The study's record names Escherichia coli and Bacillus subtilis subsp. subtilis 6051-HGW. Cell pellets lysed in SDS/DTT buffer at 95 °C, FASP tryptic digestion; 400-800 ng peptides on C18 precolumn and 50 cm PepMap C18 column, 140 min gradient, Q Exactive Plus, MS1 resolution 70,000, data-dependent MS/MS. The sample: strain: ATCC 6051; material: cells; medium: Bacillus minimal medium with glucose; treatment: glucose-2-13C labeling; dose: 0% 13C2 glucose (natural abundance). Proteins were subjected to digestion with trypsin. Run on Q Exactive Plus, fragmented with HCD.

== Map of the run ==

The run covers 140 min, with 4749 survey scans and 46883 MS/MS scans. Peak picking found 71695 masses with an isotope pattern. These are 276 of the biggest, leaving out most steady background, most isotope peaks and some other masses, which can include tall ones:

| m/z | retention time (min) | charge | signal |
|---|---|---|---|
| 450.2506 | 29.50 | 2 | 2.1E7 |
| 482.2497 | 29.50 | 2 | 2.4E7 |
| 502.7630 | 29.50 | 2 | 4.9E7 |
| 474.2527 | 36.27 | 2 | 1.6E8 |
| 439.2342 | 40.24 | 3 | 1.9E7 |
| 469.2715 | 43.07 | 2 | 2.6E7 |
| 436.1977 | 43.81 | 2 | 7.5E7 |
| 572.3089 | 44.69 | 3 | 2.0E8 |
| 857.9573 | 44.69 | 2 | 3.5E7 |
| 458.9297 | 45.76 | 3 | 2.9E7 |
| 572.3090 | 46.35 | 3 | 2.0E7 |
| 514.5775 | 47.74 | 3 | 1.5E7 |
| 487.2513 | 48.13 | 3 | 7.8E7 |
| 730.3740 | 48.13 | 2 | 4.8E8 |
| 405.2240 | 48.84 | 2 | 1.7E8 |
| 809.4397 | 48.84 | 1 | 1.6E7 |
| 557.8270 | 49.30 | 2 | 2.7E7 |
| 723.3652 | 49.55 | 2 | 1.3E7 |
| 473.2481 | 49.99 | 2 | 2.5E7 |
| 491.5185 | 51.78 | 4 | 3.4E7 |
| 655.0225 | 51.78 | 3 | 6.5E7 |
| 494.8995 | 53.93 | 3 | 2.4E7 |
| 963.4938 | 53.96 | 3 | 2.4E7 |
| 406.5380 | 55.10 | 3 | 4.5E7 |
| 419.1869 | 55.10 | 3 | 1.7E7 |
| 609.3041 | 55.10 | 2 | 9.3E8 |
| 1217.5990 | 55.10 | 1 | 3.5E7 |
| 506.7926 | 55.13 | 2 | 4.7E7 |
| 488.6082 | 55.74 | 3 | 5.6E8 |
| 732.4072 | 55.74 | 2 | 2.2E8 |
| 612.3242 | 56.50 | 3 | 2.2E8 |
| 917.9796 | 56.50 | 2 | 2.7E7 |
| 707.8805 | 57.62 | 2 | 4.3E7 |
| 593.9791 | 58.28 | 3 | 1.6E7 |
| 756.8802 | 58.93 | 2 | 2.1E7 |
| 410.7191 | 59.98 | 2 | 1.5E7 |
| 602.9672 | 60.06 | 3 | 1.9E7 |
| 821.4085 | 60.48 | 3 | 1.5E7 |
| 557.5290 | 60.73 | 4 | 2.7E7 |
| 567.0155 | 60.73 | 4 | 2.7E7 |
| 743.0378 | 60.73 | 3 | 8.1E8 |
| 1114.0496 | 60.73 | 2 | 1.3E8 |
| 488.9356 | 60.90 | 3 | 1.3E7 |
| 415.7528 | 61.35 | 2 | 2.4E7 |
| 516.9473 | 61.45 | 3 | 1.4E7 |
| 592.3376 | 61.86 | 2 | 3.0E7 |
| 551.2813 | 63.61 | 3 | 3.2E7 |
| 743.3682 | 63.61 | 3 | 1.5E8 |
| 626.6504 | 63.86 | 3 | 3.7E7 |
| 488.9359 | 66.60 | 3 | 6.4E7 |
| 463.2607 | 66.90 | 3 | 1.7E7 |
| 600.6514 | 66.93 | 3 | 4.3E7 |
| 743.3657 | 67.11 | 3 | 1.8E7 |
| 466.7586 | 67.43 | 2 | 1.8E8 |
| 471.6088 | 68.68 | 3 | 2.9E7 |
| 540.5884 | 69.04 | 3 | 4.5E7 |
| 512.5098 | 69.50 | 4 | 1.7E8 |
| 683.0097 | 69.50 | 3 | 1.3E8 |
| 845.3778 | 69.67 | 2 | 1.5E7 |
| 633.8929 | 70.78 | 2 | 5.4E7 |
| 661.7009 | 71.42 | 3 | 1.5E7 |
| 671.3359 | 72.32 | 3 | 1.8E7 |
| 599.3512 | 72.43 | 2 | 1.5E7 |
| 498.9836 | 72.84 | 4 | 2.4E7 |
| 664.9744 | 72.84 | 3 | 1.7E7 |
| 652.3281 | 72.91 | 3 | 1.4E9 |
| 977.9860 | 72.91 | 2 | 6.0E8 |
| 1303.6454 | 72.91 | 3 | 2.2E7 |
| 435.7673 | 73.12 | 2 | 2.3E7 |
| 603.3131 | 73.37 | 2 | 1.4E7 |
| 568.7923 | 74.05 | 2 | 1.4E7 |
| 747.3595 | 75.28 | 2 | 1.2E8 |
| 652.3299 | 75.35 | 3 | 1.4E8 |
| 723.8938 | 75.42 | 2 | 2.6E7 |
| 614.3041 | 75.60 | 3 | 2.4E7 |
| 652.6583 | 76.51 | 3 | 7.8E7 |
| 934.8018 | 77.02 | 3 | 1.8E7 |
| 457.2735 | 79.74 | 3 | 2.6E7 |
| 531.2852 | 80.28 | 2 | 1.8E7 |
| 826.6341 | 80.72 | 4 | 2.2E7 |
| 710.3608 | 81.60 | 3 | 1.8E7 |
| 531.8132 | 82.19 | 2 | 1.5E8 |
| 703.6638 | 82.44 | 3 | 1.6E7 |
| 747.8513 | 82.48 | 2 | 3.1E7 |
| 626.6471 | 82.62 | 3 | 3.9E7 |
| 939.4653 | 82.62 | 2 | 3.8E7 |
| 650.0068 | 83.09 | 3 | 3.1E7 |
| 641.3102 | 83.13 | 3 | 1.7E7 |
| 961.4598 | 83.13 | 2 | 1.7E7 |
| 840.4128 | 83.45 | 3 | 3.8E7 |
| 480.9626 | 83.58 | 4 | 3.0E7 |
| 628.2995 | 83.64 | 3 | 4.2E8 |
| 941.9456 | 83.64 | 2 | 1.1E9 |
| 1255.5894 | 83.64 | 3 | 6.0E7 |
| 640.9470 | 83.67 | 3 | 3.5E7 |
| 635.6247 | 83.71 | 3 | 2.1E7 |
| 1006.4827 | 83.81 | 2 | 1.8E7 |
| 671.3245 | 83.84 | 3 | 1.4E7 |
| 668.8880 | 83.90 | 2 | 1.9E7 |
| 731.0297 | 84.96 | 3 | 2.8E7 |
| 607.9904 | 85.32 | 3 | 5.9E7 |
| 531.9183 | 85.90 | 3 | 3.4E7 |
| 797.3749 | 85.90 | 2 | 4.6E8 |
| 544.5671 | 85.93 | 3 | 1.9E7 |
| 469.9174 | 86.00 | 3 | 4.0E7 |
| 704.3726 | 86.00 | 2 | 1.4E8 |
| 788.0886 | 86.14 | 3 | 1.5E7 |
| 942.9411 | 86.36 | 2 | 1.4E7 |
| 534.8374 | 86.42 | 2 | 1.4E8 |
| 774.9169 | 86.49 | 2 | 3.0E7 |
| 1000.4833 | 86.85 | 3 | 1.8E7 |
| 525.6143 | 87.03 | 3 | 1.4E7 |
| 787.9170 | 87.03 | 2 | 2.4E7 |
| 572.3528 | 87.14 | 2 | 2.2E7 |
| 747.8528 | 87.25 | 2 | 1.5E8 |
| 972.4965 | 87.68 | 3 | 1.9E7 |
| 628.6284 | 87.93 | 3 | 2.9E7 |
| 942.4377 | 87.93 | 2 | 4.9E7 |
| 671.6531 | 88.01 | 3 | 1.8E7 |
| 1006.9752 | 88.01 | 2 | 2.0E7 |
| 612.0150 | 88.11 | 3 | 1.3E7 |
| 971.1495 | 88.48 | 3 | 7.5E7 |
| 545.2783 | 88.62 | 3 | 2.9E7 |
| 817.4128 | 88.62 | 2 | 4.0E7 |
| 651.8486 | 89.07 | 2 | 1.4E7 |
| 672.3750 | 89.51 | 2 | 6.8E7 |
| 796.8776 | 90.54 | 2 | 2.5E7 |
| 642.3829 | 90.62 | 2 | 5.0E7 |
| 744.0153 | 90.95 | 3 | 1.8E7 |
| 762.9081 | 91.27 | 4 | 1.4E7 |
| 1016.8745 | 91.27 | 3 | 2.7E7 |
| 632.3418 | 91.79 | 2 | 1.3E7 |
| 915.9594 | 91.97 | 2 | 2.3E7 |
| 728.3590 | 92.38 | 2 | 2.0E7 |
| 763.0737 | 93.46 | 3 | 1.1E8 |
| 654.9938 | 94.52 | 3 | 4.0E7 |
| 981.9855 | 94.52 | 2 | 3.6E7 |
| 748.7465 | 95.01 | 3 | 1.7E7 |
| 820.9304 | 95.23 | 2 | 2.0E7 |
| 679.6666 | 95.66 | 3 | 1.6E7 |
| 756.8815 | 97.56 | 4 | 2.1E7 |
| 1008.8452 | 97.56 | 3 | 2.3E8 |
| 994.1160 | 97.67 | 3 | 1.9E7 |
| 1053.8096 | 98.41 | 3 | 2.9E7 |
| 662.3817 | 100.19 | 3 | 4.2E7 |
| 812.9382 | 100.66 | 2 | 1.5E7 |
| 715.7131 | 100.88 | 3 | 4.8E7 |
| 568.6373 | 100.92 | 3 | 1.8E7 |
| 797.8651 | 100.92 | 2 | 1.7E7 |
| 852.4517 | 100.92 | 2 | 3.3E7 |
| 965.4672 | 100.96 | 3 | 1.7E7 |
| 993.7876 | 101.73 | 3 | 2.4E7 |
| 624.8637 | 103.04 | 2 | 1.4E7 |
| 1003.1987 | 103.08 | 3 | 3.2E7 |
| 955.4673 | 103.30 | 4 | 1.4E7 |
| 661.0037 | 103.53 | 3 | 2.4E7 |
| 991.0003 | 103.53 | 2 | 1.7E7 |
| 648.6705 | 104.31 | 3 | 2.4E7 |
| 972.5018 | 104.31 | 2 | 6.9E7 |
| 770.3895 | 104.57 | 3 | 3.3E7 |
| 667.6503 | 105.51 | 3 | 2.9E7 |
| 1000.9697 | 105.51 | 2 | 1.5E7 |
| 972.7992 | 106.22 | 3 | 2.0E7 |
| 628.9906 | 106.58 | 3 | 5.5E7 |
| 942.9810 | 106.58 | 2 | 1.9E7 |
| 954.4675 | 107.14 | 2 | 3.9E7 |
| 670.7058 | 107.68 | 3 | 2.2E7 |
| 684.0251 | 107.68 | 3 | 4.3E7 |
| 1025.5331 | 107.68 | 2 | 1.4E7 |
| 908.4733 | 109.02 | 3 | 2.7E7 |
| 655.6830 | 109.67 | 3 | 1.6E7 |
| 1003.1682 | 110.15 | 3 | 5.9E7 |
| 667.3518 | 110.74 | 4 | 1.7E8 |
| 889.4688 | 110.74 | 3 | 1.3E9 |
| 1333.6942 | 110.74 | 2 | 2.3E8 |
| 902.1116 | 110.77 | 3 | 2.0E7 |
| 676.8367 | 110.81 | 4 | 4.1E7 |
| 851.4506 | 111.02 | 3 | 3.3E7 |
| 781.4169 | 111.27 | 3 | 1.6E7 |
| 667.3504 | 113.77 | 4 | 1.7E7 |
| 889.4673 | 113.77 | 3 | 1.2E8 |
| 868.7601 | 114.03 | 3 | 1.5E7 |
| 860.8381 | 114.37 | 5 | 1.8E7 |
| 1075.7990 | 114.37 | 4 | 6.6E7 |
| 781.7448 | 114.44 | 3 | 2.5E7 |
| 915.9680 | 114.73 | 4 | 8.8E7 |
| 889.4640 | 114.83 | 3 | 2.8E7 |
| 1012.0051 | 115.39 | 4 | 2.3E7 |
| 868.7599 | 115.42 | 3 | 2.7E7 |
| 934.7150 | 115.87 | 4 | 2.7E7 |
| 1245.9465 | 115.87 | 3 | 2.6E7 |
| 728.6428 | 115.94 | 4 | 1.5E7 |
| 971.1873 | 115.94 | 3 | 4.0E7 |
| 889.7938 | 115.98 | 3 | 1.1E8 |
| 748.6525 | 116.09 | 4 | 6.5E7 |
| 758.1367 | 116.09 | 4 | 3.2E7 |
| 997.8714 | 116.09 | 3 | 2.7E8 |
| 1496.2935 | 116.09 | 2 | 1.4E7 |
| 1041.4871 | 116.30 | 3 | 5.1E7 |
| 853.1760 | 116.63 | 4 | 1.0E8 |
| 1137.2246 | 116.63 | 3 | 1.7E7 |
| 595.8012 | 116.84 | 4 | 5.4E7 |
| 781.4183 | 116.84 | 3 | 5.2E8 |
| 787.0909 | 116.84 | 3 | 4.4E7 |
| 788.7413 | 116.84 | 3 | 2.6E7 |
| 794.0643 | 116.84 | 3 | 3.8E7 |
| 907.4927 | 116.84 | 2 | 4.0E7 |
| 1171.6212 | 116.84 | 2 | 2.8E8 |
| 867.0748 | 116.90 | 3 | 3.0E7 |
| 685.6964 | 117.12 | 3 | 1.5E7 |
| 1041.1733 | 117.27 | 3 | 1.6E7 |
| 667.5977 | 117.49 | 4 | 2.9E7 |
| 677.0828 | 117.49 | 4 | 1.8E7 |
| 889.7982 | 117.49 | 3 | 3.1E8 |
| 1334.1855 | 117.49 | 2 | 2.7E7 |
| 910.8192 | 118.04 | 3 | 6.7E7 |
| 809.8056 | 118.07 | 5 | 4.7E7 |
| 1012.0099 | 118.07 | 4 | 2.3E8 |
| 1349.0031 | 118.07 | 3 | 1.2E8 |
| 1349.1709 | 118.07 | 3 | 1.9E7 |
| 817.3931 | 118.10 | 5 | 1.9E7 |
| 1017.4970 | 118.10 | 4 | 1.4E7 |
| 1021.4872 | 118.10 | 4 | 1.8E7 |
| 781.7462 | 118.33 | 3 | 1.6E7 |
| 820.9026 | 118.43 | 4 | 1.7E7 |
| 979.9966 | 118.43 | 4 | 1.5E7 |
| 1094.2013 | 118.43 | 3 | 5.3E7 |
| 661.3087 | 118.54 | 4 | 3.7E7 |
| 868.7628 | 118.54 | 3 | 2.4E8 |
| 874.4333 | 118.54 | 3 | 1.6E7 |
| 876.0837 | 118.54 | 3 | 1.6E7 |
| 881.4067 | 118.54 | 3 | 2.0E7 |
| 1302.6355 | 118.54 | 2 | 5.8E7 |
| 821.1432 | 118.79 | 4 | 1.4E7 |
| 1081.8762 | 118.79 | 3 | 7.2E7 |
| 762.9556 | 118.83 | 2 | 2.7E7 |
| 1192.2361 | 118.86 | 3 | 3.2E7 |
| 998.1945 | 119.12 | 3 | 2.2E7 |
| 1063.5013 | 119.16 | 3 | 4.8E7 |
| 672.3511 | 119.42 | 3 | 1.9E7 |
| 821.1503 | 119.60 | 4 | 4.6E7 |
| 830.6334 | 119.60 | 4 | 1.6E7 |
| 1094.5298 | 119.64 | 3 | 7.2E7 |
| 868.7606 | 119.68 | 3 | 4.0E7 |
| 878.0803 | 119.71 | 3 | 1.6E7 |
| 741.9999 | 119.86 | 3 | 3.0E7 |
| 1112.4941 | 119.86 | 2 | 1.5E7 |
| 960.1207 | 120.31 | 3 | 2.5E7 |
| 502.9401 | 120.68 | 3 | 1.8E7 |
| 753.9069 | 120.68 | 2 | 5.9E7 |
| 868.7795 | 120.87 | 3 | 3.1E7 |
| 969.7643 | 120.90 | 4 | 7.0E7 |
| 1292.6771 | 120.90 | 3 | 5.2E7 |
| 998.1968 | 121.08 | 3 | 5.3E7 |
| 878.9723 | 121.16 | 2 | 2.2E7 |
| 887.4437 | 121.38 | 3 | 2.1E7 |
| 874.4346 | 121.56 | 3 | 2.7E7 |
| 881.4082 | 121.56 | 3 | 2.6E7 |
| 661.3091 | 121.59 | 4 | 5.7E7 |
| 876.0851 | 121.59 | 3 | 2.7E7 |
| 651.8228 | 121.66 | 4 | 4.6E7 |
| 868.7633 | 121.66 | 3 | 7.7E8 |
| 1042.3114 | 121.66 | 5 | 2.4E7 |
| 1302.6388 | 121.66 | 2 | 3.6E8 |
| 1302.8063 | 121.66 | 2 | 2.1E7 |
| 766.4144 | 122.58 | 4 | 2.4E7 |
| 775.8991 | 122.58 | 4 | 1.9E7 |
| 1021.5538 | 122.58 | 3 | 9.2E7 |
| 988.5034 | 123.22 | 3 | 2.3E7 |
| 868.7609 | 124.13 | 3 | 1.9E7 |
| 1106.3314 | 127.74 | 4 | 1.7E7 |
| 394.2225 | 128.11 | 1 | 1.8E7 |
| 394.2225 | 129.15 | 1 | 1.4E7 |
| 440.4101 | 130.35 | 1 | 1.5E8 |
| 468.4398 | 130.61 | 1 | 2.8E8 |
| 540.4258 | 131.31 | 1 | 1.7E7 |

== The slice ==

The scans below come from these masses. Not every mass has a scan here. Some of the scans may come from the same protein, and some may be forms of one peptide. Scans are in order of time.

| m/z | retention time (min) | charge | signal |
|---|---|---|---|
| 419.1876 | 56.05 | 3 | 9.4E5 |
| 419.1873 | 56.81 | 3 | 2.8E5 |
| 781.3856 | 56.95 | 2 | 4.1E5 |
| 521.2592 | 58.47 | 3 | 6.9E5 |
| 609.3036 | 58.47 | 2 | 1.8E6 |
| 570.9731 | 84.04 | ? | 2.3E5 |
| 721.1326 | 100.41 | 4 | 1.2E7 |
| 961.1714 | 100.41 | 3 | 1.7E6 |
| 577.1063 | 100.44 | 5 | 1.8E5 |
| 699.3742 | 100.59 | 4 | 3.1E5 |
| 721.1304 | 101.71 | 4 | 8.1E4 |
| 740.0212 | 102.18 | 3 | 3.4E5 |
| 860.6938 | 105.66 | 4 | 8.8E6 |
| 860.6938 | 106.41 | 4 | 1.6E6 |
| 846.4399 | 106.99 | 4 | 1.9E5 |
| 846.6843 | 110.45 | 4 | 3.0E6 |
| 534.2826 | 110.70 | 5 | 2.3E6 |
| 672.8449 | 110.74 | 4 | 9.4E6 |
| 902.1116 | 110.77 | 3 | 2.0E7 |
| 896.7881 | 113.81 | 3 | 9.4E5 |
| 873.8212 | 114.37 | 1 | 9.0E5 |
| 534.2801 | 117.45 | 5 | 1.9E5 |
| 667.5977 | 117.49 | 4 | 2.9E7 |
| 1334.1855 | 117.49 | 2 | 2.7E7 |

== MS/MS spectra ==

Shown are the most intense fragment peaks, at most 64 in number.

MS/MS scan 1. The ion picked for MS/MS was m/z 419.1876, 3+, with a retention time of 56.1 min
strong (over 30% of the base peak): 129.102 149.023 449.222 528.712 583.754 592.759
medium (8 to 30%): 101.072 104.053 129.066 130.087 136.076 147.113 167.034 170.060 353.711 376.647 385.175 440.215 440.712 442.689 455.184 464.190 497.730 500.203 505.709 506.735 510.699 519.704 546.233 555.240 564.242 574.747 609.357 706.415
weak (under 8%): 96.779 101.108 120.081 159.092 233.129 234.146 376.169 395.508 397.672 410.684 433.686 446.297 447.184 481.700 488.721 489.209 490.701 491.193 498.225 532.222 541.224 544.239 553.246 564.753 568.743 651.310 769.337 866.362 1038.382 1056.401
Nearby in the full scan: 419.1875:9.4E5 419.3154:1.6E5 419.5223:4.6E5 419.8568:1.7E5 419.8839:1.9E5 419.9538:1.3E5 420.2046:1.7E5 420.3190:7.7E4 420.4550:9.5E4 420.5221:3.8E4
Proposed peptide: unidentified

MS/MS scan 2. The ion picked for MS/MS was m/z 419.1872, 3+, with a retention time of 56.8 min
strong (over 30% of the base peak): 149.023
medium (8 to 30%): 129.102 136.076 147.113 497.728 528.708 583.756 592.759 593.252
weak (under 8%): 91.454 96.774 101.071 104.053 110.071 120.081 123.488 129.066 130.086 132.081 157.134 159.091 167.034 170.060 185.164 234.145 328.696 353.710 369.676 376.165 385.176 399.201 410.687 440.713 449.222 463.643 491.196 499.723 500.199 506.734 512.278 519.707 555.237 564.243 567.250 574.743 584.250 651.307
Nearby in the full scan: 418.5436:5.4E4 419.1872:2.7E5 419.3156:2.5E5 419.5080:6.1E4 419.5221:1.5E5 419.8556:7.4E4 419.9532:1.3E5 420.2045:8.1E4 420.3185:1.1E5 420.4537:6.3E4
Proposed peptide: AGDDAAGLAISEK with a calcium ion in place of two protons (+37.947 Da) (unlocalised) 40%
From: Flagellin (hag, P02968), if the peptide is right
Matched peaks: 147.113 [y1], 449.222 [y9^2], 506.734 [y10^2], 564.243 [y11^2], 592.759 [y12^2], 129.066 [b2], 129.102 [y1-H2O], 130.086 [y1-NH3], 567.250 [y5-H2O], 440.713 [y9-NH3^2], 497.728 [y10-H2O^2], 583.756 [y12-H2O^2], 584.250 [y12-NH3^2], 101.071 [a2]

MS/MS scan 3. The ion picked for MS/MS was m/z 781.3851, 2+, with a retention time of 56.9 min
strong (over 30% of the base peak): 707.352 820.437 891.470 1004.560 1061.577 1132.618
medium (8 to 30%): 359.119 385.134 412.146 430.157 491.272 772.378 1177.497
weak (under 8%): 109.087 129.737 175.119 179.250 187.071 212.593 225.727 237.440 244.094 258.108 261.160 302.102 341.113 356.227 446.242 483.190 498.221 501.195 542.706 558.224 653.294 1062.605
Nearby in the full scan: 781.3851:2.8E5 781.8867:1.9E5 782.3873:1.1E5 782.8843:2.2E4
Proposed peptide: AGDDAAGLAISEK[Carbamidomethyl]MR 70%
From: Flagellin (hag, P02968), if the peptide is right
Matched peaks: 175.119 [y1], 491.272 [y3], 707.352 [y5], 820.437 [y6], 891.470 [y7], 446.242 [y7^2], 1004.560 [y8], 1061.577 [y9], 1132.618 [y10], 244.094 [b3], 359.119 [b4], 430.157 [b5], 501.195 [b6], 558.224 [b7], 341.113 [b4-H2O], 412.146 [b5-H2O], 483.190 [b6-H2O], 653.294 [b8-H2O], 772.378 [parent-H2O^2], 187.071 [internal DA], 258.108 [internal DAA]

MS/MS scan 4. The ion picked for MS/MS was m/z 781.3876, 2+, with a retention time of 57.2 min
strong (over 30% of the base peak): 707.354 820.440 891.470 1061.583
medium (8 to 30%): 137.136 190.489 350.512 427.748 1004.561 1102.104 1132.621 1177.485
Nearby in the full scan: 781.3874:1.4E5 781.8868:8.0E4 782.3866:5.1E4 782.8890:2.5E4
Proposed peptide: AGDDAAGLAISEK[Carbamidomethyl]MR 35%
From: Flagellin (hag, P02968), if the peptide is right
Matched peaks: 707.354 [y5], 820.440 [y6], 891.470 [y7], 1004.561 [y8], 1061.583 [y9], 1132.621 [y10]

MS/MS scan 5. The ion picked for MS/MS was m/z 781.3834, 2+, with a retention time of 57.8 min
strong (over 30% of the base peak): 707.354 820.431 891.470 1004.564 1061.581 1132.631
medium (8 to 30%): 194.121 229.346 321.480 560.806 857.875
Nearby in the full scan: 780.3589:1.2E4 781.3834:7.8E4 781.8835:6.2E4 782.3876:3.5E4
Proposed peptide: AGDDAAGLAISEK[Carbamidomethyl]MR 35%
From: Flagellin (hag, P02968), if the peptide is right
Matched peaks: 707.354 [y5], 820.431 [y6], 891.470 [y7], 1004.564 [y8], 1061.581 [y9], 1132.631 [y10]

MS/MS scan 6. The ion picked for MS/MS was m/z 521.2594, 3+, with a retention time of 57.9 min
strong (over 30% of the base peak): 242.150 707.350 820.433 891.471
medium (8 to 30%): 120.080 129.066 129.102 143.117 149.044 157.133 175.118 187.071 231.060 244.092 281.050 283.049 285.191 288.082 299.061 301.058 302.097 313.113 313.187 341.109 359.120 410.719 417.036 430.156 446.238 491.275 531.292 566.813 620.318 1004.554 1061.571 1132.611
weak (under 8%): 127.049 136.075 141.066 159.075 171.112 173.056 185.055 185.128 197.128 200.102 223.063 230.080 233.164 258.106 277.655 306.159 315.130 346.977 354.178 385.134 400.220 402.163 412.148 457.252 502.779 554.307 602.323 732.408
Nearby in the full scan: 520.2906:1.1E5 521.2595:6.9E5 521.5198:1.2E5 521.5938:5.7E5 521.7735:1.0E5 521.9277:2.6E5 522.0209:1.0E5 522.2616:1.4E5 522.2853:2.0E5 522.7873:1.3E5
Proposed peptide: AGDDAAGLAISEK[Carbamidomethyl]MR 90%
From: Flagellin (hag, P02968)
Matched peaks: 175.118 [y1], 306.159 [y2], 491.275 [y3], 620.318 [y4], 707.350 [y5], 354.178 [y5^2], 820.433 [y6], 410.719 [y6^2], 891.471 [y7], 446.238 [y7^2], 1004.554 [y8], 502.779 [y8^2], 1061.571 [y9], 531.292 [y9^2], 1132.611 [y10], 566.813 [y10^2], 602.323 [y11^2], 129.066 [b2], 244.092 [b3], 359.120 [b4], 430.156 [b5], 341.109 [b4-H2O], 412.148 [b5-H2O], 402.163 [a5], 143.117 [internal GL-CO], 157.133 [internal LA-CO], 159.075 [internal DA-CO], 171.112 [internal GL], 173.056 [internal GD], 185.128 [internal LA], 187.071 [internal DA], 200.102 [internal AAG], 231.060 [internal DD], 242.150 [internal AGL], 258.106 [internal DAA], 288.082 [internal GDD], 302.097 [internal DDA], 313.187 [internal AAGL], 315.130 [internal DAAG]

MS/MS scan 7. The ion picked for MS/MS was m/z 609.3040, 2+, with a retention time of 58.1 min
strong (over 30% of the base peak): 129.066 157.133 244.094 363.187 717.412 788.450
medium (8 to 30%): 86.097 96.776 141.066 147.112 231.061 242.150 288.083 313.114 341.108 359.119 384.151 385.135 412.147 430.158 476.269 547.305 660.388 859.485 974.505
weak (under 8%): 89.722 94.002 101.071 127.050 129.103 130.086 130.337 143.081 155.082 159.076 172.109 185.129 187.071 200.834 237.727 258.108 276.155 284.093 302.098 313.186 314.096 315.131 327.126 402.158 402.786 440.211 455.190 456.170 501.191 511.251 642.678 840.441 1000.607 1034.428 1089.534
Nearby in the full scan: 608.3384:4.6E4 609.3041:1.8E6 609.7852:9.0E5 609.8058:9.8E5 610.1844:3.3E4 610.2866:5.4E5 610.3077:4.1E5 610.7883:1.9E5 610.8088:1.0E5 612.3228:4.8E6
Relative to scan 6, this peptide measures about 344.16 Da lighter. Recurring here: that scan's b2, b3, b4 and b5. Shifted by that mass: that scan's y3 to 147.112 (y1 here), y4 to 276.155 (y2 here), y5 to 363.187 (y3 here), y6 to 476.269 (y4 here), y7 to 547.305 (y5 here).
Proposed peptide: AGDDAAGLAISEK 99%
From: Flagellin (hag, P02968)
Matched peaks: 147.112 [y1], 276.155 [y2], 363.187 [y3], 476.269 [y4], 547.305 [y5], 660.388 [y6], 717.412 [y7], 788.450 [y8], 859.485 [y9], 974.505 [y10], 1089.534 [y11], 129.066 [b2], 244.094 [b3], 359.119 [b4], 430.158 [b5], 501.191 [b6], 129.103 [y1-H2O], 130.086 [y1-NH3], 341.108 [b4-H2O], 412.147 [b5-H2O], 101.071 [a2], 402.158 [a5], 143.081 [internal AA], 157.133 [internal LA-CO], 159.076 [internal DA-CO], 185.129 [internal LA], 187.071 [internal DA], 231.061 [internal DD], 242.150 [internal AGL], 258.108 [internal DAA], 288.083 [internal GDD], 302.098 [internal DDA], 313.186 [internal AAGL], 315.131 [internal DAAG], 86.097 [Imm-L/I]

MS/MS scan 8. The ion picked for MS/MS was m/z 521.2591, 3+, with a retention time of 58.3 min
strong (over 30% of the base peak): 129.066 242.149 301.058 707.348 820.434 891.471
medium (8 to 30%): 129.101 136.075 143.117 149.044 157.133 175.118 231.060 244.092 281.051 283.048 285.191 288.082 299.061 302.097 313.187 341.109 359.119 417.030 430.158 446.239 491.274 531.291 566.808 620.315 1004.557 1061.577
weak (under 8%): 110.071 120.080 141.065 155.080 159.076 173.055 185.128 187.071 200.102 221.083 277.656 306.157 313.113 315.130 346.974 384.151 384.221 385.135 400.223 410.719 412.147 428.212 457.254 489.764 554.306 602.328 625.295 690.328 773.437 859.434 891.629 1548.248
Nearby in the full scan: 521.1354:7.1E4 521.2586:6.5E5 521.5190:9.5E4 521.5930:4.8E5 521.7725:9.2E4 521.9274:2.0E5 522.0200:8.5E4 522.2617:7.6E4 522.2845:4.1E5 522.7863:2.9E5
Same precursor as scan 6 and at about the same time. Recurring here: that scan's y6^2, y7, y7^2, y8, y9, y9^2, y10^2 and y11^2.
Proposed peptide: AGDDAAGLAISEK[Carbamidomethyl]MR 90%
From: Flagellin (hag, P02968)
Matched peaks: 175.118 [y1], 306.157 [y2], 491.274 [y3], 620.315 [y4], 707.348 [y5], 820.434 [y6], 410.719 [y6^2], 891.471 [y7], 446.239 [y7^2], 1004.557 [y8], 1061.577 [y9], 531.291 [y9^2], 566.808 [y10^2], 602.328 [y11^2], 129.066 [b2], 244.092 [b3], 359.119 [b4], 430.158 [b5], 690.328 [y5-NH3], 341.109 [b4-H2O], 412.147 [b5-H2O], 157.133 [internal LA-CO], 159.076 [internal DA-CO], 173.055 [internal GD], 185.128 [internal LA], 187.071 [internal DA], 200.102 [internal AAG], 231.060 [internal DD], 242.149 [internal AGL], 288.082 [internal GDD], 302.097 [internal DDA], 313.187 [internal AAGL], 315.130 [internal DAAG]

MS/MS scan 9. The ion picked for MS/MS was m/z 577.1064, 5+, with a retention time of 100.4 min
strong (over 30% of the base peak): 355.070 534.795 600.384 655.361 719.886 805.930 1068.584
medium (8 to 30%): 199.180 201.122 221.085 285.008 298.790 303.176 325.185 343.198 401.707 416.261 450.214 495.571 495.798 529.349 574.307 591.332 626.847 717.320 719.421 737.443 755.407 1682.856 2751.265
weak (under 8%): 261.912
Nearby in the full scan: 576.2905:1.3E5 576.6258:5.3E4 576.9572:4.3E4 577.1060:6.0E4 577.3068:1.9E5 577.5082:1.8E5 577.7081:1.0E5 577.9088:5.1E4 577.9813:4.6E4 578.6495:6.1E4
Proposed peptide: SKNSQDGISLIQTAEGALTETHAILQR 99%
From: Flagellin (hag, P02968)
Matched peaks: 303.176 [y2], 416.261 [y3], 529.349 [y4], 600.384 [y5], 737.443 [y6], 1068.584 [y9], 534.795 [y9^2], 591.332 [y10^2], 626.847 [y11^2], 655.361 [y12^2], 719.886 [y13^2], 755.407 [y14^2], 805.930 [y15^2], 717.320 [b7], 450.214 [b9-H2O^2], 1682.856 [b17-H2O], 201.122 [internal IS], 325.185 [internal IQT-H2O], 343.198 [internal IQT]

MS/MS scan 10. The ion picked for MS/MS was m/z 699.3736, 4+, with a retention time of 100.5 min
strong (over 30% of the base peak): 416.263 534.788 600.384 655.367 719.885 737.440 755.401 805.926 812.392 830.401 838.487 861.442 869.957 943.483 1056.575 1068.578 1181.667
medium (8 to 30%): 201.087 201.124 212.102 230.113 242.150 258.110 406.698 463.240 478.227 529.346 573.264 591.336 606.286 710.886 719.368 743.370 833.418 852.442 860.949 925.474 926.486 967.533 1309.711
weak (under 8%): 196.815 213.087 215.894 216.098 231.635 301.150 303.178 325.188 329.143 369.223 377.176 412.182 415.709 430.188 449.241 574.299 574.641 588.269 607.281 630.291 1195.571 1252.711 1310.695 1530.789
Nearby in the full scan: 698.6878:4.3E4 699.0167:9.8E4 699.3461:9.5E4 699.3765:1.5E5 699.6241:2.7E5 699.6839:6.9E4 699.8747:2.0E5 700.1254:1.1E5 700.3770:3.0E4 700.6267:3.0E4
Compared with scan 9, this peptide measures about 87.03 Da lighter. The peaks in common include that scan's y6, y9, y9^2, y10^2, y12^2, y13^2, y14^2 and y15^2. Moved by the same mass: scan 9's b7 to 630.291 (b6 here).
Proposed peptide: KNSQDGISLIQTAEGALTETHAILQR 99%
From: Flagellin (hag, P02968)
Matched peaks: 303.178 [y2], 416.263 [y3], 529.346 [y4], 600.384 [y5], 737.440 [y6], 369.223 [y6^2], 838.487 [y7], 967.533 [y8], 1068.578 [y9], 534.788 [y9^2], 1181.667 [y10], 591.336 [y10^2], 1252.711 [y11], 1309.711 [y12], 655.367 [y12^2], 719.885 [y13^2], 755.401 [y14^2], 805.926 [y15^2], 869.957 [y16^2], 926.486 [y17^2], 573.264 [b5], 630.291 [b6], 743.370 [b7], 830.401 [b8], 415.709 [b8^2], 943.483 [b9], 1056.575 [b10], 1310.695 [b25^2], 710.886 [y13-H2O^2], 860.949 [y16-H2O^2], 861.442 [y16-NH3^2], 812.392 [b8-H2O], 406.698 [b8-H2O^2], 925.474 [b9-H2O], 463.240 [b9-H2O^2], 201.087 [internal AE], 201.124 [internal IS], 212.102 [internal QT-H2O], 216.098 [internal SQ], 230.113 [internal QT], 242.150 [internal IQ], 258.110 [internal AEG], 301.150 [internal QTA], 329.143 [internal AEGA]

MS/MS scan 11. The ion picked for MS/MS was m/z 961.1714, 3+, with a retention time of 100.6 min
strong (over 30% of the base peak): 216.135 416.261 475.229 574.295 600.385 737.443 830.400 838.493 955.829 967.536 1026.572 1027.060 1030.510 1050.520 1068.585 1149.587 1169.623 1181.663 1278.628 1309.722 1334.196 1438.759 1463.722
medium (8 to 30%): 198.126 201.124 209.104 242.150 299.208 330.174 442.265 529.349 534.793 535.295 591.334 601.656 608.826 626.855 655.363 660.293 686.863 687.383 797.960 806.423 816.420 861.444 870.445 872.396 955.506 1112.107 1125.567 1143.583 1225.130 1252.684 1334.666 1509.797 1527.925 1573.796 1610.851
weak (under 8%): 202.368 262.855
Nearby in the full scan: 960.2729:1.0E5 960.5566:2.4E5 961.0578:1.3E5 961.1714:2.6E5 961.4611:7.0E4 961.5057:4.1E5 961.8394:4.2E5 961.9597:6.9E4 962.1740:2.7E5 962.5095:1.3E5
The same neutral mass as scan 9, at another charge and at about the same time. Recurring here: that scan's y4, y5, y6, y9, y9^2, y10^2, y11^2 and y12^2.
Proposed peptide: SKNSQDGISLIQTAEGALTETHAILQR 99%
From: Flagellin (hag, P02968)
Matched peaks: 416.261 [y3], 529.349 [y4], 600.385 [y5], 737.443 [y6], 838.493 [y7], 967.536 [y8], 1068.585 [y9], 534.793 [y9^2], 1181.663 [y10], 591.334 [y10^2], 1252.684 [y11], 626.855 [y11^2], 1309.722 [y12], 655.363 [y12^2], 1438.759 [y13], 1509.797 [y14], 1610.851 [y15], 1026.572 [y19^2], 216.135 [b2], 330.174 [b3], 209.104 [b4^2], 660.293 [b6], 830.400 [b8], 1030.510 [b10], 1143.583 [b11], 686.863 [b13^2], 861.444 [y16-NH3^2], 198.126 [b2-H2O], 1225.130 [b24-NH3^2], 955.506 [parent-NH3^3], 201.124 [internal IS], 242.150 [internal IQ], 442.265 [internal SLIQ], 535.295 [y9^2 13C]

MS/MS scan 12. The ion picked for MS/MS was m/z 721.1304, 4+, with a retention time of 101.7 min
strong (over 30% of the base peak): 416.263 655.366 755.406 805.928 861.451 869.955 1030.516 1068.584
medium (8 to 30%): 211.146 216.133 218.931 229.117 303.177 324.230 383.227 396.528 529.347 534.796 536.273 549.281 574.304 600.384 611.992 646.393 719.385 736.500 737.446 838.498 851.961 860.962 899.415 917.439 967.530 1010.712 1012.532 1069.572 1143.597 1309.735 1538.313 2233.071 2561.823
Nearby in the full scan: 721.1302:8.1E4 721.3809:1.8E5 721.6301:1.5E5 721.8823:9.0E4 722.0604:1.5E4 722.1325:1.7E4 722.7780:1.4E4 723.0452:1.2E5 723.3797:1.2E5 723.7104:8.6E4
The same neutral mass as scan 11, in a different charge state. Recurring here: scan 11's y5, y6, y7, y8, y9, y9^2, y12 and y12^2.
Proposed peptide: SKNSQDGISLIQTAEGALTETHAILQR 99%
From: Flagellin (hag, P02968)
Matched peaks: 303.177 [y2], 416.263 [y3], 529.347 [y4], 600.384 [y5], 737.446 [y6], 838.498 [y7], 967.530 [y8], 1068.584 [y9], 534.796 [y9^2], 1309.735 [y12], 655.366 [y12^2], 755.406 [y14^2], 805.928 [y15^2], 869.955 [y16^2], 216.133 [b2], 917.439 [b9], 1030.516 [b10], 1143.597 [b11], 860.962 [y16-H2O^2], 861.451 [y16-NH3^2], 899.415 [b9-H2O]

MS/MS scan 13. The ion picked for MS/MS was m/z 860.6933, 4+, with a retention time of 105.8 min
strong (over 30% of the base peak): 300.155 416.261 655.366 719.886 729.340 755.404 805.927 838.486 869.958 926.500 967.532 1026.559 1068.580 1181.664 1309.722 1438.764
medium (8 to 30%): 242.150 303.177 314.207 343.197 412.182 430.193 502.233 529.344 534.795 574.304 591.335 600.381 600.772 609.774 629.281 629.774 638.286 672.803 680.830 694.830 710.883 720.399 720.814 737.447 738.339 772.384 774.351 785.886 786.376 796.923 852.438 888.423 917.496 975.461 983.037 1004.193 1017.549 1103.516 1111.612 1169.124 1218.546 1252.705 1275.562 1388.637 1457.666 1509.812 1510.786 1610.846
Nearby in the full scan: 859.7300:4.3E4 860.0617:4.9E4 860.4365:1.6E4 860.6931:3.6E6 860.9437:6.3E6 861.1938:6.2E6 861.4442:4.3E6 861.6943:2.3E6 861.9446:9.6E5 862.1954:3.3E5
Relative to scan 9, the neutral mass is about 558.25 Da heavier. The peaks in common include scan 9's y6, y9, y9^2, y10^2, y12^2, y13^2, y14^2 and y15^2. Shifted by that mass: that scan's b7 to 1275.562 (b12 here).
Proposed peptide: GLEMASK[Carbamidomethyl]NSQDGISLIQTAEGALTETHAILQR 70%
From: Flagellin (hag, P02968), if the peptide is right
Matched peaks: 303.177 [y2], 416.261 [y3], 529.344 [y4], 600.381 [y5], 737.447 [y6], 838.486 [y7], 967.532 [y8], 1068.580 [y9], 534.795 [y9^2], 1181.664 [y10], 591.335 [y10^2], 1252.705 [y11], 1309.722 [y12], 655.366 [y12^2], 1438.764 [y13], 719.886 [y13^2], 1509.812 [y14], 755.404 [y14^2], 1610.846 [y15], 805.927 [y15^2], 869.958 [y16^2], 926.500 [y17^2], 983.037 [y18^2], 1026.559 [y19^2], 1111.612 [y21^2], 1169.124 [y22^2], 300.155 [b3], 502.233 [b5], 888.423 [b8], 975.461 [b9], 1103.516 [b10], 1218.546 [b11], 609.774 [b11^2], 1275.562 [b12], 638.286 [b12^2], 1388.637 [b13], 694.830 [b13^2], 738.339 [b14^2], 710.883 [y13-H2O^2], 796.923 [y15-H2O^2], 917.496 [y17-H2O^2], 1017.549 [y19-H2O^2], 600.772 [b11-H2O^2], 629.281 [b12-H2O^2], 629.774 [b12-NH3^2], 1457.666 [b14-H2O], 729.340 [b14-H2O^2], 785.886 [b15-H2O^2], 786.376 [b15-NH3^2], 242.150 [internal IQ], 314.207 [internal ISL], 343.197 [internal IQT], 430.193 [internal QTAE]

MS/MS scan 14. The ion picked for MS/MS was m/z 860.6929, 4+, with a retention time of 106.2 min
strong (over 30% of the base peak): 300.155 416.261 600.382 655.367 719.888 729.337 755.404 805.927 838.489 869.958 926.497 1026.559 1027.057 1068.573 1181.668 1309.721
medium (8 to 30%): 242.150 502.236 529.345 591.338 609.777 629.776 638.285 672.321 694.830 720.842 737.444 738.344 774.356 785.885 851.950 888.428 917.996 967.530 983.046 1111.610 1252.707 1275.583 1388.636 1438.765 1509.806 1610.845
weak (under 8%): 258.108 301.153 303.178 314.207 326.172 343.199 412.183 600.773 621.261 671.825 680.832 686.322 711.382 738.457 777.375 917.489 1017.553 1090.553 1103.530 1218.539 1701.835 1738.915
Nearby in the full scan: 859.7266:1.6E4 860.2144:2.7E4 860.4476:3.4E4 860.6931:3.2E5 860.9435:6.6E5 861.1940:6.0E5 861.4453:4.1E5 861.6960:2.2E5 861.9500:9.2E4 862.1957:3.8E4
Relative to scan 9, this peptide measures about 558.25 Da heavier. Recurring here: that scan's y5, y6, y9, y10^2, y12^2, y13^2, y14^2 and y15^2. Shifted by that mass: scan 9's b7 to 1275.583 (b12 here).
Proposed peptide: GLEMASK[Carbamidomethyl]NSQDGISLIQTAEGALTETHAILQR 70%
From: Flagellin (hag, P02968), if the peptide is right
Matched peaks: 303.178 [y2], 416.261 [y3], 529.345 [y4], 600.382 [y5], 737.444 [y6], 838.489 [y7], 967.530 [y8], 1068.573 [y9], 1181.668 [y10], 591.338 [y10^2], 1252.707 [y11], 1309.721 [y12], 655.367 [y12^2], 1438.765 [y13], 719.888 [y13^2], 1509.806 [y14], 755.404 [y14^2], 1610.845 [y15], 805.927 [y15^2], 1738.915 [y16], 869.958 [y16^2], 926.497 [y17^2], 983.046 [y18^2], 1026.559 [y19^2], 1111.610 [y21^2], 1090.553 [y30^3], 300.155 [b3], 502.236 [b5], 888.428 [b8], 1103.530 [b10], 1218.539 [b11], 609.777 [b11^2], 1275.583 [b12], 638.285 [b12^2], 1388.636 [b13], 694.830 [b13^2], 738.344 [b14^2], 1701.835 [b16], 711.382 [y13-NH3^2], 917.489 [y17-H2O^2], 917.996 [y17-NH3^2], 1017.553 [y19-H2O^2], 600.773 [b11-H2O^2], 629.776 [b12-NH3^2], 686.322 [b13-NH3^2], 729.337 [b14-H2O^2], 785.885 [b15-H2O^2], 242.150 [internal IQ], 258.108 [internal AEG], 301.153 [internal QTA], 314.207 [internal ISL], 343.199 [internal IQT], 1027.057 [y19^2 13C]

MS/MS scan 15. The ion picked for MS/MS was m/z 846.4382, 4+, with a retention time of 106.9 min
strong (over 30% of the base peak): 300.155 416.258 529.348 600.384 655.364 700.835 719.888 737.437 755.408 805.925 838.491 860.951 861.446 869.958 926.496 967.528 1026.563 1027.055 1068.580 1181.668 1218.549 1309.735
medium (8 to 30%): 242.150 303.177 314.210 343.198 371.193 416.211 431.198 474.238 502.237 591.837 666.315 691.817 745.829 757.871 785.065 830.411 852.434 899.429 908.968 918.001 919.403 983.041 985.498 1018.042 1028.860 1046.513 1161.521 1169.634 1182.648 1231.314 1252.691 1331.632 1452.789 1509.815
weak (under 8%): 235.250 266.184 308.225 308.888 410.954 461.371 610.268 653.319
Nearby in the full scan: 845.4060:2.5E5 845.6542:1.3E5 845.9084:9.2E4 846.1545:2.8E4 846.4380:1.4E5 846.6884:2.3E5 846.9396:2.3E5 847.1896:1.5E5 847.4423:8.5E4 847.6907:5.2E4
Relative to scan 9, the neutral mass is about 501.23 Da heavier. Shared peaks include scan 9's y4, y5, y6, y9, y12^2, y13^2, y14^2 and y15^2. Moved by the same mass: scan 9's b7 to 1218.549 (b12 here).
Proposed peptide: GLEMASKNSQDGISLIQTAEGALTETHAILQR 99%
From: Flagellin (hag, P02968)
Matched peaks: 303.177 [y2], 416.258 [y3], 529.348 [y4], 600.384 [y5], 737.437 [y6], 838.491 [y7], 967.528 [y8], 1068.580 [y9], 1181.668 [y10], 1252.691 [y11], 1309.735 [y12], 655.364 [y12^2], 719.888 [y13^2], 1509.815 [y14], 755.408 [y14^2], 805.925 [y15^2], 869.958 [y16^2], 926.496 [y17^2], 983.041 [y18^2], 1026.563 [y19^2], 300.155 [b3], 431.198 [b4], 502.237 [b5], 416.211 [b8^2], 1046.513 [b10], 1161.521 [b11], 1218.549 [b12], 1331.632 [b13], 666.315 [b13^2], 860.951 [y16-H2O^2], 861.446 [y16-NH3^2], 918.001 [y17-NH3^2], 1018.042 [y19-NH3^2], 700.835 [b14-H2O^2], 757.871 [b15-NH3^2], 474.238 [a5], 242.150 [internal IQ], 314.210 [internal ISL], 343.198 [internal IQT], 371.193 [internal EGAL], 1027.055 [y19^2 13C]

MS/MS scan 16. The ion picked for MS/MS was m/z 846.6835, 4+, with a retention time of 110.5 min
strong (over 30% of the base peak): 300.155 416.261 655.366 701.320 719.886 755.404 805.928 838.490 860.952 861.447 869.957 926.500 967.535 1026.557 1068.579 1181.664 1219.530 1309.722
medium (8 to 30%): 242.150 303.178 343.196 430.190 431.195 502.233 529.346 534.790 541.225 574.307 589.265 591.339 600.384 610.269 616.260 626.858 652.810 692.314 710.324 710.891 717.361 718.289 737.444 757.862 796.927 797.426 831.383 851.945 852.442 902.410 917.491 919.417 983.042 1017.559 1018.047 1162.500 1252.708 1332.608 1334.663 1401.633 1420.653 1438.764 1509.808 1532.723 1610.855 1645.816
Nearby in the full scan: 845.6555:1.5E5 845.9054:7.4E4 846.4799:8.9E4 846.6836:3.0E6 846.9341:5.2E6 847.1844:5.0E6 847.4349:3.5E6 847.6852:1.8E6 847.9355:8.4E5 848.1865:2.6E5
Compared with scan 15, this peptide measures about 0.98 Da heavier. Recurring here: that scan's y13^2, y14, y14^2, y15^2, y16^2, y17^2, y18^2 and y19^2. Moved by the same mass: that scan's b11 to 1162.500, b12 to 1219.530, b13 to 1332.608.
Proposed peptide: GLEMASKN[Deamidated]SQDGISLIQTAEGALTETHAILQR 95%
From: Flagellin (hag, P02968)
Matched peaks: 303.178 [y2], 416.261 [y3], 529.346 [y4], 600.384 [y5], 737.444 [y6], 838.490 [y7], 967.535 [y8], 1068.579 [y9], 534.790 [y9^2], 1181.664 [y10], 591.339 [y10^2], 1252.708 [y11], 626.858 [y11^2], 1309.722 [y12], 655.366 [y12^2], 1438.764 [y13], 719.886 [y13^2], 1509.808 [y14], 755.404 [y14^2], 1610.855 [y15], 805.928 [y15^2], 869.957 [y16^2], 926.500 [y17^2], 983.042 [y18^2], 1026.557 [y19^2], 300.155 [b3], 431.195 [b4], 502.233 [b5], 589.265 [b6], 717.361 [b7], 919.417 [b9], 1162.500 [b11], 1219.530 [b12], 610.269 [b12^2], 1332.608 [b13], 710.324 [b14^2], 1532.723 [b15], 1645.816 [b16], 796.927 [y15-H2O^2], 860.952 [y16-H2O^2], 861.447 [y16-NH3^2], 917.491 [y17-H2O^2], 1017.559 [y19-H2O^2], 1018.047 [y19-NH3^2], 1401.633 [b14-H2O], 701.320 [b14-H2O^2], 757.862 [b15-H2O^2], 242.150 [internal IQ], 343.196 [internal IQT], 430.190 [internal QTAE], 797.426 [y15-H2O^2 13C]

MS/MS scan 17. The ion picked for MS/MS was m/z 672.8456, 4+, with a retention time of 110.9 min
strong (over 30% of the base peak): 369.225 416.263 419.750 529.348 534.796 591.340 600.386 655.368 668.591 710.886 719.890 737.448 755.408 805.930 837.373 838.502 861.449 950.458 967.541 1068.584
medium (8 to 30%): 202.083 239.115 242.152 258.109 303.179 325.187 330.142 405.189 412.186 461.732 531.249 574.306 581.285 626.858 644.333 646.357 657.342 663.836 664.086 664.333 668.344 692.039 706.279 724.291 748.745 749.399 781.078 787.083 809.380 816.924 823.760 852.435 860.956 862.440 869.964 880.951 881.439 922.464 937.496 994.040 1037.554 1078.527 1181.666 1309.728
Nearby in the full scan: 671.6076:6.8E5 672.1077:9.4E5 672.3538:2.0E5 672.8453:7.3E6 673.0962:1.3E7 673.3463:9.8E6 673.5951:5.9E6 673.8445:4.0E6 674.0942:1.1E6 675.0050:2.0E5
Proposed peptide: unassigned

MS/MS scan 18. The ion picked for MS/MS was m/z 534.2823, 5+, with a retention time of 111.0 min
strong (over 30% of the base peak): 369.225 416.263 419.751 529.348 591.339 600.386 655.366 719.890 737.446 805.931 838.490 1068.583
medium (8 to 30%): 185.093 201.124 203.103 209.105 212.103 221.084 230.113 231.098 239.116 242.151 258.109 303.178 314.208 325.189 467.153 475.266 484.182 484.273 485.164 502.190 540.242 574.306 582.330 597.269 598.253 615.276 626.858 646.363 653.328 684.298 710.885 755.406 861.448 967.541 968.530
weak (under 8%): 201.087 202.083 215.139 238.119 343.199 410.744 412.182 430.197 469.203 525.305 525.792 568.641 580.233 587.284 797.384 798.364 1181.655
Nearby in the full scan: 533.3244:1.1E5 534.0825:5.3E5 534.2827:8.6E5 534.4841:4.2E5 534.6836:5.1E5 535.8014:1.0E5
Proposed peptide: NSQDGISLIQTAEGALTETHAILQR at M+1 99%
From: Flagellin (hag, P02968)
Matched peaks: 303.178 [y2], 416.263 [y3], 529.348 [y4], 600.386 [y5], 737.446 [y6], 369.225 [y6^2], 838.490 [y7], 419.751 [y7^2], 967.541 [y8], 484.273 [y8^2], 1068.583 [y9], 1181.655 [y10], 591.339 [y10^2], 626.858 [y11^2], 655.366 [y12^2], 719.890 [y13^2], 755.406 [y14^2], 805.931 [y15^2], 202.083 [b2], 502.190 [b5], 615.276 [b6], 410.744 [y7-H2O^2], 475.266 [y8-H2O^2], 525.792 [y9-H2O^2], 582.330 [y10-H2O^2], 646.363 [y12-H2O^2], 710.885 [y13-H2O^2], 861.448 [y16-NH3^2], 484.182 [b5-H2O], 485.164 [b5-NH3], 597.269 [b6-H2O], 598.253 [b6-NH3], 684.298 [b7-H2O], 797.384 [b8-H2O], 798.364 [b8-NH3], 587.284 [a6], 201.087 [internal AE], 201.124 [internal IS], 203.103 [internal TE-CO], 209.105 [internal HA], 212.103 [internal QT-H2O], 215.139 [internal LT], 230.113 [internal QT], 231.098 [internal TE], 239.116 [internal TH], 242.151 [internal IQ], 258.109 [internal AEG], 314.208 [internal ISL], 325.189 [internal IQT-H2O], 343.199 [internal IQT], 430.197 [internal QTAE], 469.203 [internal TETH]

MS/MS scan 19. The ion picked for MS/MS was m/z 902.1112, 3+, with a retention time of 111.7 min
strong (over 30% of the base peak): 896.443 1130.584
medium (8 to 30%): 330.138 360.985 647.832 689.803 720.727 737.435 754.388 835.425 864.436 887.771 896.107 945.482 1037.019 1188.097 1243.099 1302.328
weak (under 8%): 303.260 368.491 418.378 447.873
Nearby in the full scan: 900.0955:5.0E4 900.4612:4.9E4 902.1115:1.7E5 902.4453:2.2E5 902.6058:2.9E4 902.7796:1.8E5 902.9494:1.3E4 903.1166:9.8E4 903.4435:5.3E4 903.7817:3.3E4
Proposed peptide: NSQDGISLIQTAEGALTETHAILQR and a calcium ion in place of two protons (+37.947 Da), position not fixed by the fragments 40%
From: Flagellin (hag, P02968), if the peptide is right
Matched peaks: 737.435 [y6], 945.482 [y17^2], 1130.584 [y21^2], 1188.097 [y22^2], 330.138 [b3], 1037.019 [y19-NH3^2], 1243.099 [y23-H2O^2], 896.107 [parent-H2O^3], 896.443 [parent-NH3^3]

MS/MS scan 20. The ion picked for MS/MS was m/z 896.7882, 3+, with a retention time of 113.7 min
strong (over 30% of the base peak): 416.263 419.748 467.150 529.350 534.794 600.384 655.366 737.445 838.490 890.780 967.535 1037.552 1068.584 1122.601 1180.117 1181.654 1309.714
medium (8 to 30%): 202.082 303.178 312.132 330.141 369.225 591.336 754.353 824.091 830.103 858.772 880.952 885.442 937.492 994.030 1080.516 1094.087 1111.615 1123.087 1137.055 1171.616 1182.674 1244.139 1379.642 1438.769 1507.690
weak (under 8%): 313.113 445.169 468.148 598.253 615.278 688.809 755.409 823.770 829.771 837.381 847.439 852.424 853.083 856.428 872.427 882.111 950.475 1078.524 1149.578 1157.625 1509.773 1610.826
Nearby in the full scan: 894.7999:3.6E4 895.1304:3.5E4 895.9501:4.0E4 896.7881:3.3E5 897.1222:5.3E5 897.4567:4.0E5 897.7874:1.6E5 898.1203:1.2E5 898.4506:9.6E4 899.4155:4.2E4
Proposed peptide: no confident match

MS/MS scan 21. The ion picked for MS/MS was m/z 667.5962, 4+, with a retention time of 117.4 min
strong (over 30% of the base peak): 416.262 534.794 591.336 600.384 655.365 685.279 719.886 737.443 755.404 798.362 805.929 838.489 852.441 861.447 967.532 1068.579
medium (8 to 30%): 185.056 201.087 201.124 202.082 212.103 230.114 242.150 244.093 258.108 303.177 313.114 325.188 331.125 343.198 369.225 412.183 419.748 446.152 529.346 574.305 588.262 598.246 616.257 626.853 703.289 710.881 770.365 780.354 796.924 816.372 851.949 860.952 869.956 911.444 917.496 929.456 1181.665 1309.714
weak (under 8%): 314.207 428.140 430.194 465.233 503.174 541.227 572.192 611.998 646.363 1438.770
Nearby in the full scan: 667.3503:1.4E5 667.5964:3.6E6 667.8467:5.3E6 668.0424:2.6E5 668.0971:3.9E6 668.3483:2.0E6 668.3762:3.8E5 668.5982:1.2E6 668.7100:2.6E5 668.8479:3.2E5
Relative to scan 16, the neutral mass is about 716.35 Da lighter. Recurring here: that scan's y11^2, y12, y12^2, y13, y13^2, y14^2, y15^2 and y16^2. Shifted by that mass: scan 16's b11 to 446.152 (b4 here), b12 to 503.174 (b5 here), b13 to 616.257 (b6 here), b15 to 816.372 (b8 here), b16 to 929.456 (b9 here).
Proposed peptide: N[Deamidated]SQDGISLIQTAEGALTETHAILQR 95%
From: Flagellin (hag, P02968)
Matched peaks: 303.177 [y2], 416.262 [y3], 529.346 [y4], 600.384 [y5], 737.443 [y6], 369.225 [y6^2], 838.489 [y7], 419.748 [y7^2], 967.532 [y8], 1068.579 [y9], 534.794 [y9^2], 1181.665 [y10], 591.336 [y10^2], 626.853 [y11^2], 1309.714 [y12], 655.365 [y12^2], 1438.770 [y13], 719.886 [y13^2], 755.404 [y14^2], 805.929 [y15^2], 869.956 [y16^2], 331.125 [b3], 446.152 [b4], 503.174 [b5], 616.257 [b6], 703.289 [b7], 816.372 [b8], 929.456 [b9], 646.363 [y12-H2O^2], 710.881 [y13-H2O^2], 796.924 [y15-H2O^2], 860.952 [y16-H2O^2], 861.447 [y16-NH3^2], 917.496 [y17-H2O^2], 185.056 [b2-H2O], 313.114 [b3-H2O], 428.140 [b4-H2O], 598.246 [b6-H2O], 685.279 [b7-H2O], 798.362 [b8-H2O], 911.444 [b9-H2O], 588.262 [a6], 201.087 [internal AE], 201.124 [internal IS], 212.103 [internal QT-H2O], 230.114 [internal QT], 242.150 [internal IQ], 244.093 [internal QD], 258.108 [internal AEG], 314.207 [internal ISL], 325.188 [internal IQT-H2O], 343.198 [internal IQT], 430.194 [internal QTAE]

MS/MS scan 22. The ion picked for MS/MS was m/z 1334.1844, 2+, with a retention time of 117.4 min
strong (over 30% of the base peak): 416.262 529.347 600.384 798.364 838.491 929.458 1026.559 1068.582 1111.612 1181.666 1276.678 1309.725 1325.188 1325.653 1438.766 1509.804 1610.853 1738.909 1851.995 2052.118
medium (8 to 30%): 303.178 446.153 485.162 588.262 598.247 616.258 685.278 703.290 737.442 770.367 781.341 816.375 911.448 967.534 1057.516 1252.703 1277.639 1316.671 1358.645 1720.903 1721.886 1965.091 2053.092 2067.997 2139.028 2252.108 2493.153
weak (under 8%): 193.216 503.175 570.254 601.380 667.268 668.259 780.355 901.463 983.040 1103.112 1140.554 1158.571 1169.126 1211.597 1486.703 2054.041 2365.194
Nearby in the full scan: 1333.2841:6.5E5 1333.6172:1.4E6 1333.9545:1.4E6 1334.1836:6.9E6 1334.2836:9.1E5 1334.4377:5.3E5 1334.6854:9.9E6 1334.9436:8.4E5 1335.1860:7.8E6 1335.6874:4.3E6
Same neutral mass as scan 21, in a different charge state and at about the same time. Recurring here: scan 21's y5, y6, y7, y8, y9, y10, y12 and y13.
Proposed peptide: N[Deamidated]SQDGISLIQTAEGALTETHAILQR 99%
From: Flagellin (hag, P02968)
Matched peaks: 303.178 [y2], 416.262 [y3], 529.347 [y4], 600.384 [y5], 737.442 [y6], 838.491 [y7], 967.534 [y8], 1068.582 [y9], 1181.666 [y10], 1252.703 [y11], 1309.725 [y12], 1438.766 [y13], 1509.804 [y14], 1610.853 [y15], 1738.909 [y16], 1851.995 [y17], 1965.091 [y18], 983.040 [y18^2], 2052.118 [y19], 1026.559 [y19^2], 1111.612 [y21^2], 1169.126 [y22^2], 1276.678 [y24^2], 446.153 [b4], 503.175 [b5], 616.258 [b6], 703.290 [b7], 816.375 [b8], 929.458 [b9], 1057.516 [b10], 1158.571 [b11], 1358.645 [b13], 1486.703 [b15], 2067.997 [b20], 2139.028 [b21], 2252.108 [b22], 2365.194 [b23], 1720.903 [y16-H2O], 1721.886 [y16-NH3], 485.162 [b5-H2O], 598.247 [b6-H2O], 685.278 [b7-H2O], 798.364 [b8-H2O], 911.448 [b9-H2O], 1140.554 [b11-H2O], 1211.597 [b12-H2O], 588.262 [a6], 901.463 [a9], 1325.188 [parent-H2O^2]

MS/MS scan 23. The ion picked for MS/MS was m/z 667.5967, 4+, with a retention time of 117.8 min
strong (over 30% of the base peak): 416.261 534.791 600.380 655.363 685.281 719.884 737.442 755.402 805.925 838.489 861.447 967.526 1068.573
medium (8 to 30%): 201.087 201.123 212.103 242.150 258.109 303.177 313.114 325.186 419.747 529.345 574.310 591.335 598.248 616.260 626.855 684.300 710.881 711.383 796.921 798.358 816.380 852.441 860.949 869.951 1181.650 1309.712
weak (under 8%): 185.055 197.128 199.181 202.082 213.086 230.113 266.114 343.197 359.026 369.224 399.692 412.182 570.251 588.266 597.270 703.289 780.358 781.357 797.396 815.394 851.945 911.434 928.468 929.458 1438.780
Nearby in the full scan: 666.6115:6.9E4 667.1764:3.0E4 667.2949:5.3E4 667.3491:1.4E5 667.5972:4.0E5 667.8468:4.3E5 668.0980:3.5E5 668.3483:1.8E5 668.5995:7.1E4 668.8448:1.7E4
The same precursor as scan 21 and at about the same time. The peaks in common include that scan's y11^2, y12, y12^2, y13, y13^2, y14^2, y15^2 and y16^2.
Proposed peptide: N[Deamidated]SQDGISLIQTAEGALTETHAILQR 90% or NSQ[Deamidated]DGISLIQTAEGALTETHAILQR 5%
From: Flagellin (hag, P02968)
Matched peaks (top candidate): 303.177 [y2], 416.261 [y3], 529.345 [y4], 600.380 [y5], 737.442 [y6], 369.224 [y6^2], 838.489 [y7], 419.747 [y7^2], 967.526 [y8], 1068.573 [y9], 534.791 [y9^2], 1181.650 [y10], 591.335 [y10^2], 626.855 [y11^2], 1309.712 [y12], 655.363 [y12^2], 1438.780 [y13], 719.884 [y13^2], 755.402 [y14^2], 805.925 [y15^2], 869.951 [y16^2], 616.260 [b6], 703.289 [b7], 816.380 [b8], 929.458 [b9], 710.881 [y13-H2O^2], 796.921 [y15-H2O^2], 860.949 [y16-H2O^2], 861.447 [y16-NH3^2], 185.055 [b2-H2O], 313.114 [b3-H2O], 598.248 [b6-H2O], 685.281 [b7-H2O], 798.358 [b8-H2O], 911.434 [b9-H2O], 588.266 [a6], 201.087 [internal AE], 201.123 [internal IS], 212.103 [internal QT-H2O], 230.113 [internal QT], 242.150 [internal IQ], 258.109 [internal AEG], 325.186 [internal IQT-H2O], 343.197 [internal IQT], 711.383 [y13-H2O^2 13C]

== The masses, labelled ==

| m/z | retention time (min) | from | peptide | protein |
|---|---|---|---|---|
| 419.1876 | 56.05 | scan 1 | not assigned | - |
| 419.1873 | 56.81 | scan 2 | AGDDAAGLAISEK with a calcium ion in place of two protons (+37.947 Da); the site is not settled (only a guess) | hag, if the peptide is right |
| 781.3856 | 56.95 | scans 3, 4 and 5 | AGDDAAGLAISEK[Carbamidomethyl]MR (uncertain) | hag, if the peptide is right |
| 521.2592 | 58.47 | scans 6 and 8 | AGDDAAGLAISEK[Carbamidomethyl]MR | hag |
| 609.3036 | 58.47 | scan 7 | AGDDAAGLAISEK | hag |
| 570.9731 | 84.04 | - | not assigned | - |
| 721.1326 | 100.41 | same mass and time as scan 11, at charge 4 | SKNSQDGISLIQTAEGALTETHAILQR | hag |
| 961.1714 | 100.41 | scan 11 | SKNSQDGISLIQTAEGALTETHAILQR | hag |
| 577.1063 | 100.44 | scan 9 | SKNSQDGISLIQTAEGALTETHAILQR | hag |
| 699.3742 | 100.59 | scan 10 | KNSQDGISLIQTAEGALTETHAILQR | hag |
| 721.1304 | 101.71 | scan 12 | SKNSQDGISLIQTAEGALTETHAILQR | hag |
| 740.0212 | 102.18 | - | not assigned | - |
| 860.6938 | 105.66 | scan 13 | GLEMASK[Carbamidomethyl]NSQDGISLIQTAEGALTETHAILQR (uncertain) | hag, if the peptide is right |
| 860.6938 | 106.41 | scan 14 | GLEMASK[Carbamidomethyl]NSQDGISLIQTAEGALTETHAILQR (uncertain) | hag, if the peptide is right |
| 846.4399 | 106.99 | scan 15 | GLEMASKNSQDGISLIQTAEGALTETHAILQR | hag |
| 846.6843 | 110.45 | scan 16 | GLEMASKN[Deamidated]SQDGISLIQTAEGALTETHAILQR | hag |
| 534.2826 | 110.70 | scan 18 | NSQDGISLIQTAEGALTETHAILQR at M+1 | hag |
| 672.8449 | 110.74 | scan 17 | not assigned | - |
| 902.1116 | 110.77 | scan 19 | NSQDGISLIQTAEGALTETHAILQR with a calcium ion in place of two protons (+37.947 Da) (unlocalised) (only a guess) | hag, if the peptide is right |
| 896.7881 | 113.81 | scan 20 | not assigned | - |
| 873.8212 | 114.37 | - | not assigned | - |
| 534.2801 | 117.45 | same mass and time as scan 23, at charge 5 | N[Deamidated]SQDGISLIQTAEGALTETHAILQR (site uncertain) | hag |
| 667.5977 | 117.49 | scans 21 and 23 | N[Deamidated]SQDGISLIQTAEGALTETHAILQR | hag |
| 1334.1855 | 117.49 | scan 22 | N[Deamidated]SQDGISLIQTAEGALTETHAILQR | hag |

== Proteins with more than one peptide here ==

- Scans 6, 7, 8, 9, 10, 11, 12, 15, 16, 18, 21, 22 and 23: 6 peptides of Flagellin (hag, P02968). These scans cover residues 39-53 and 58-89 of its 304 residues. Scans 2, 3, 4, 5, 13, 14 and 19 may belong here too.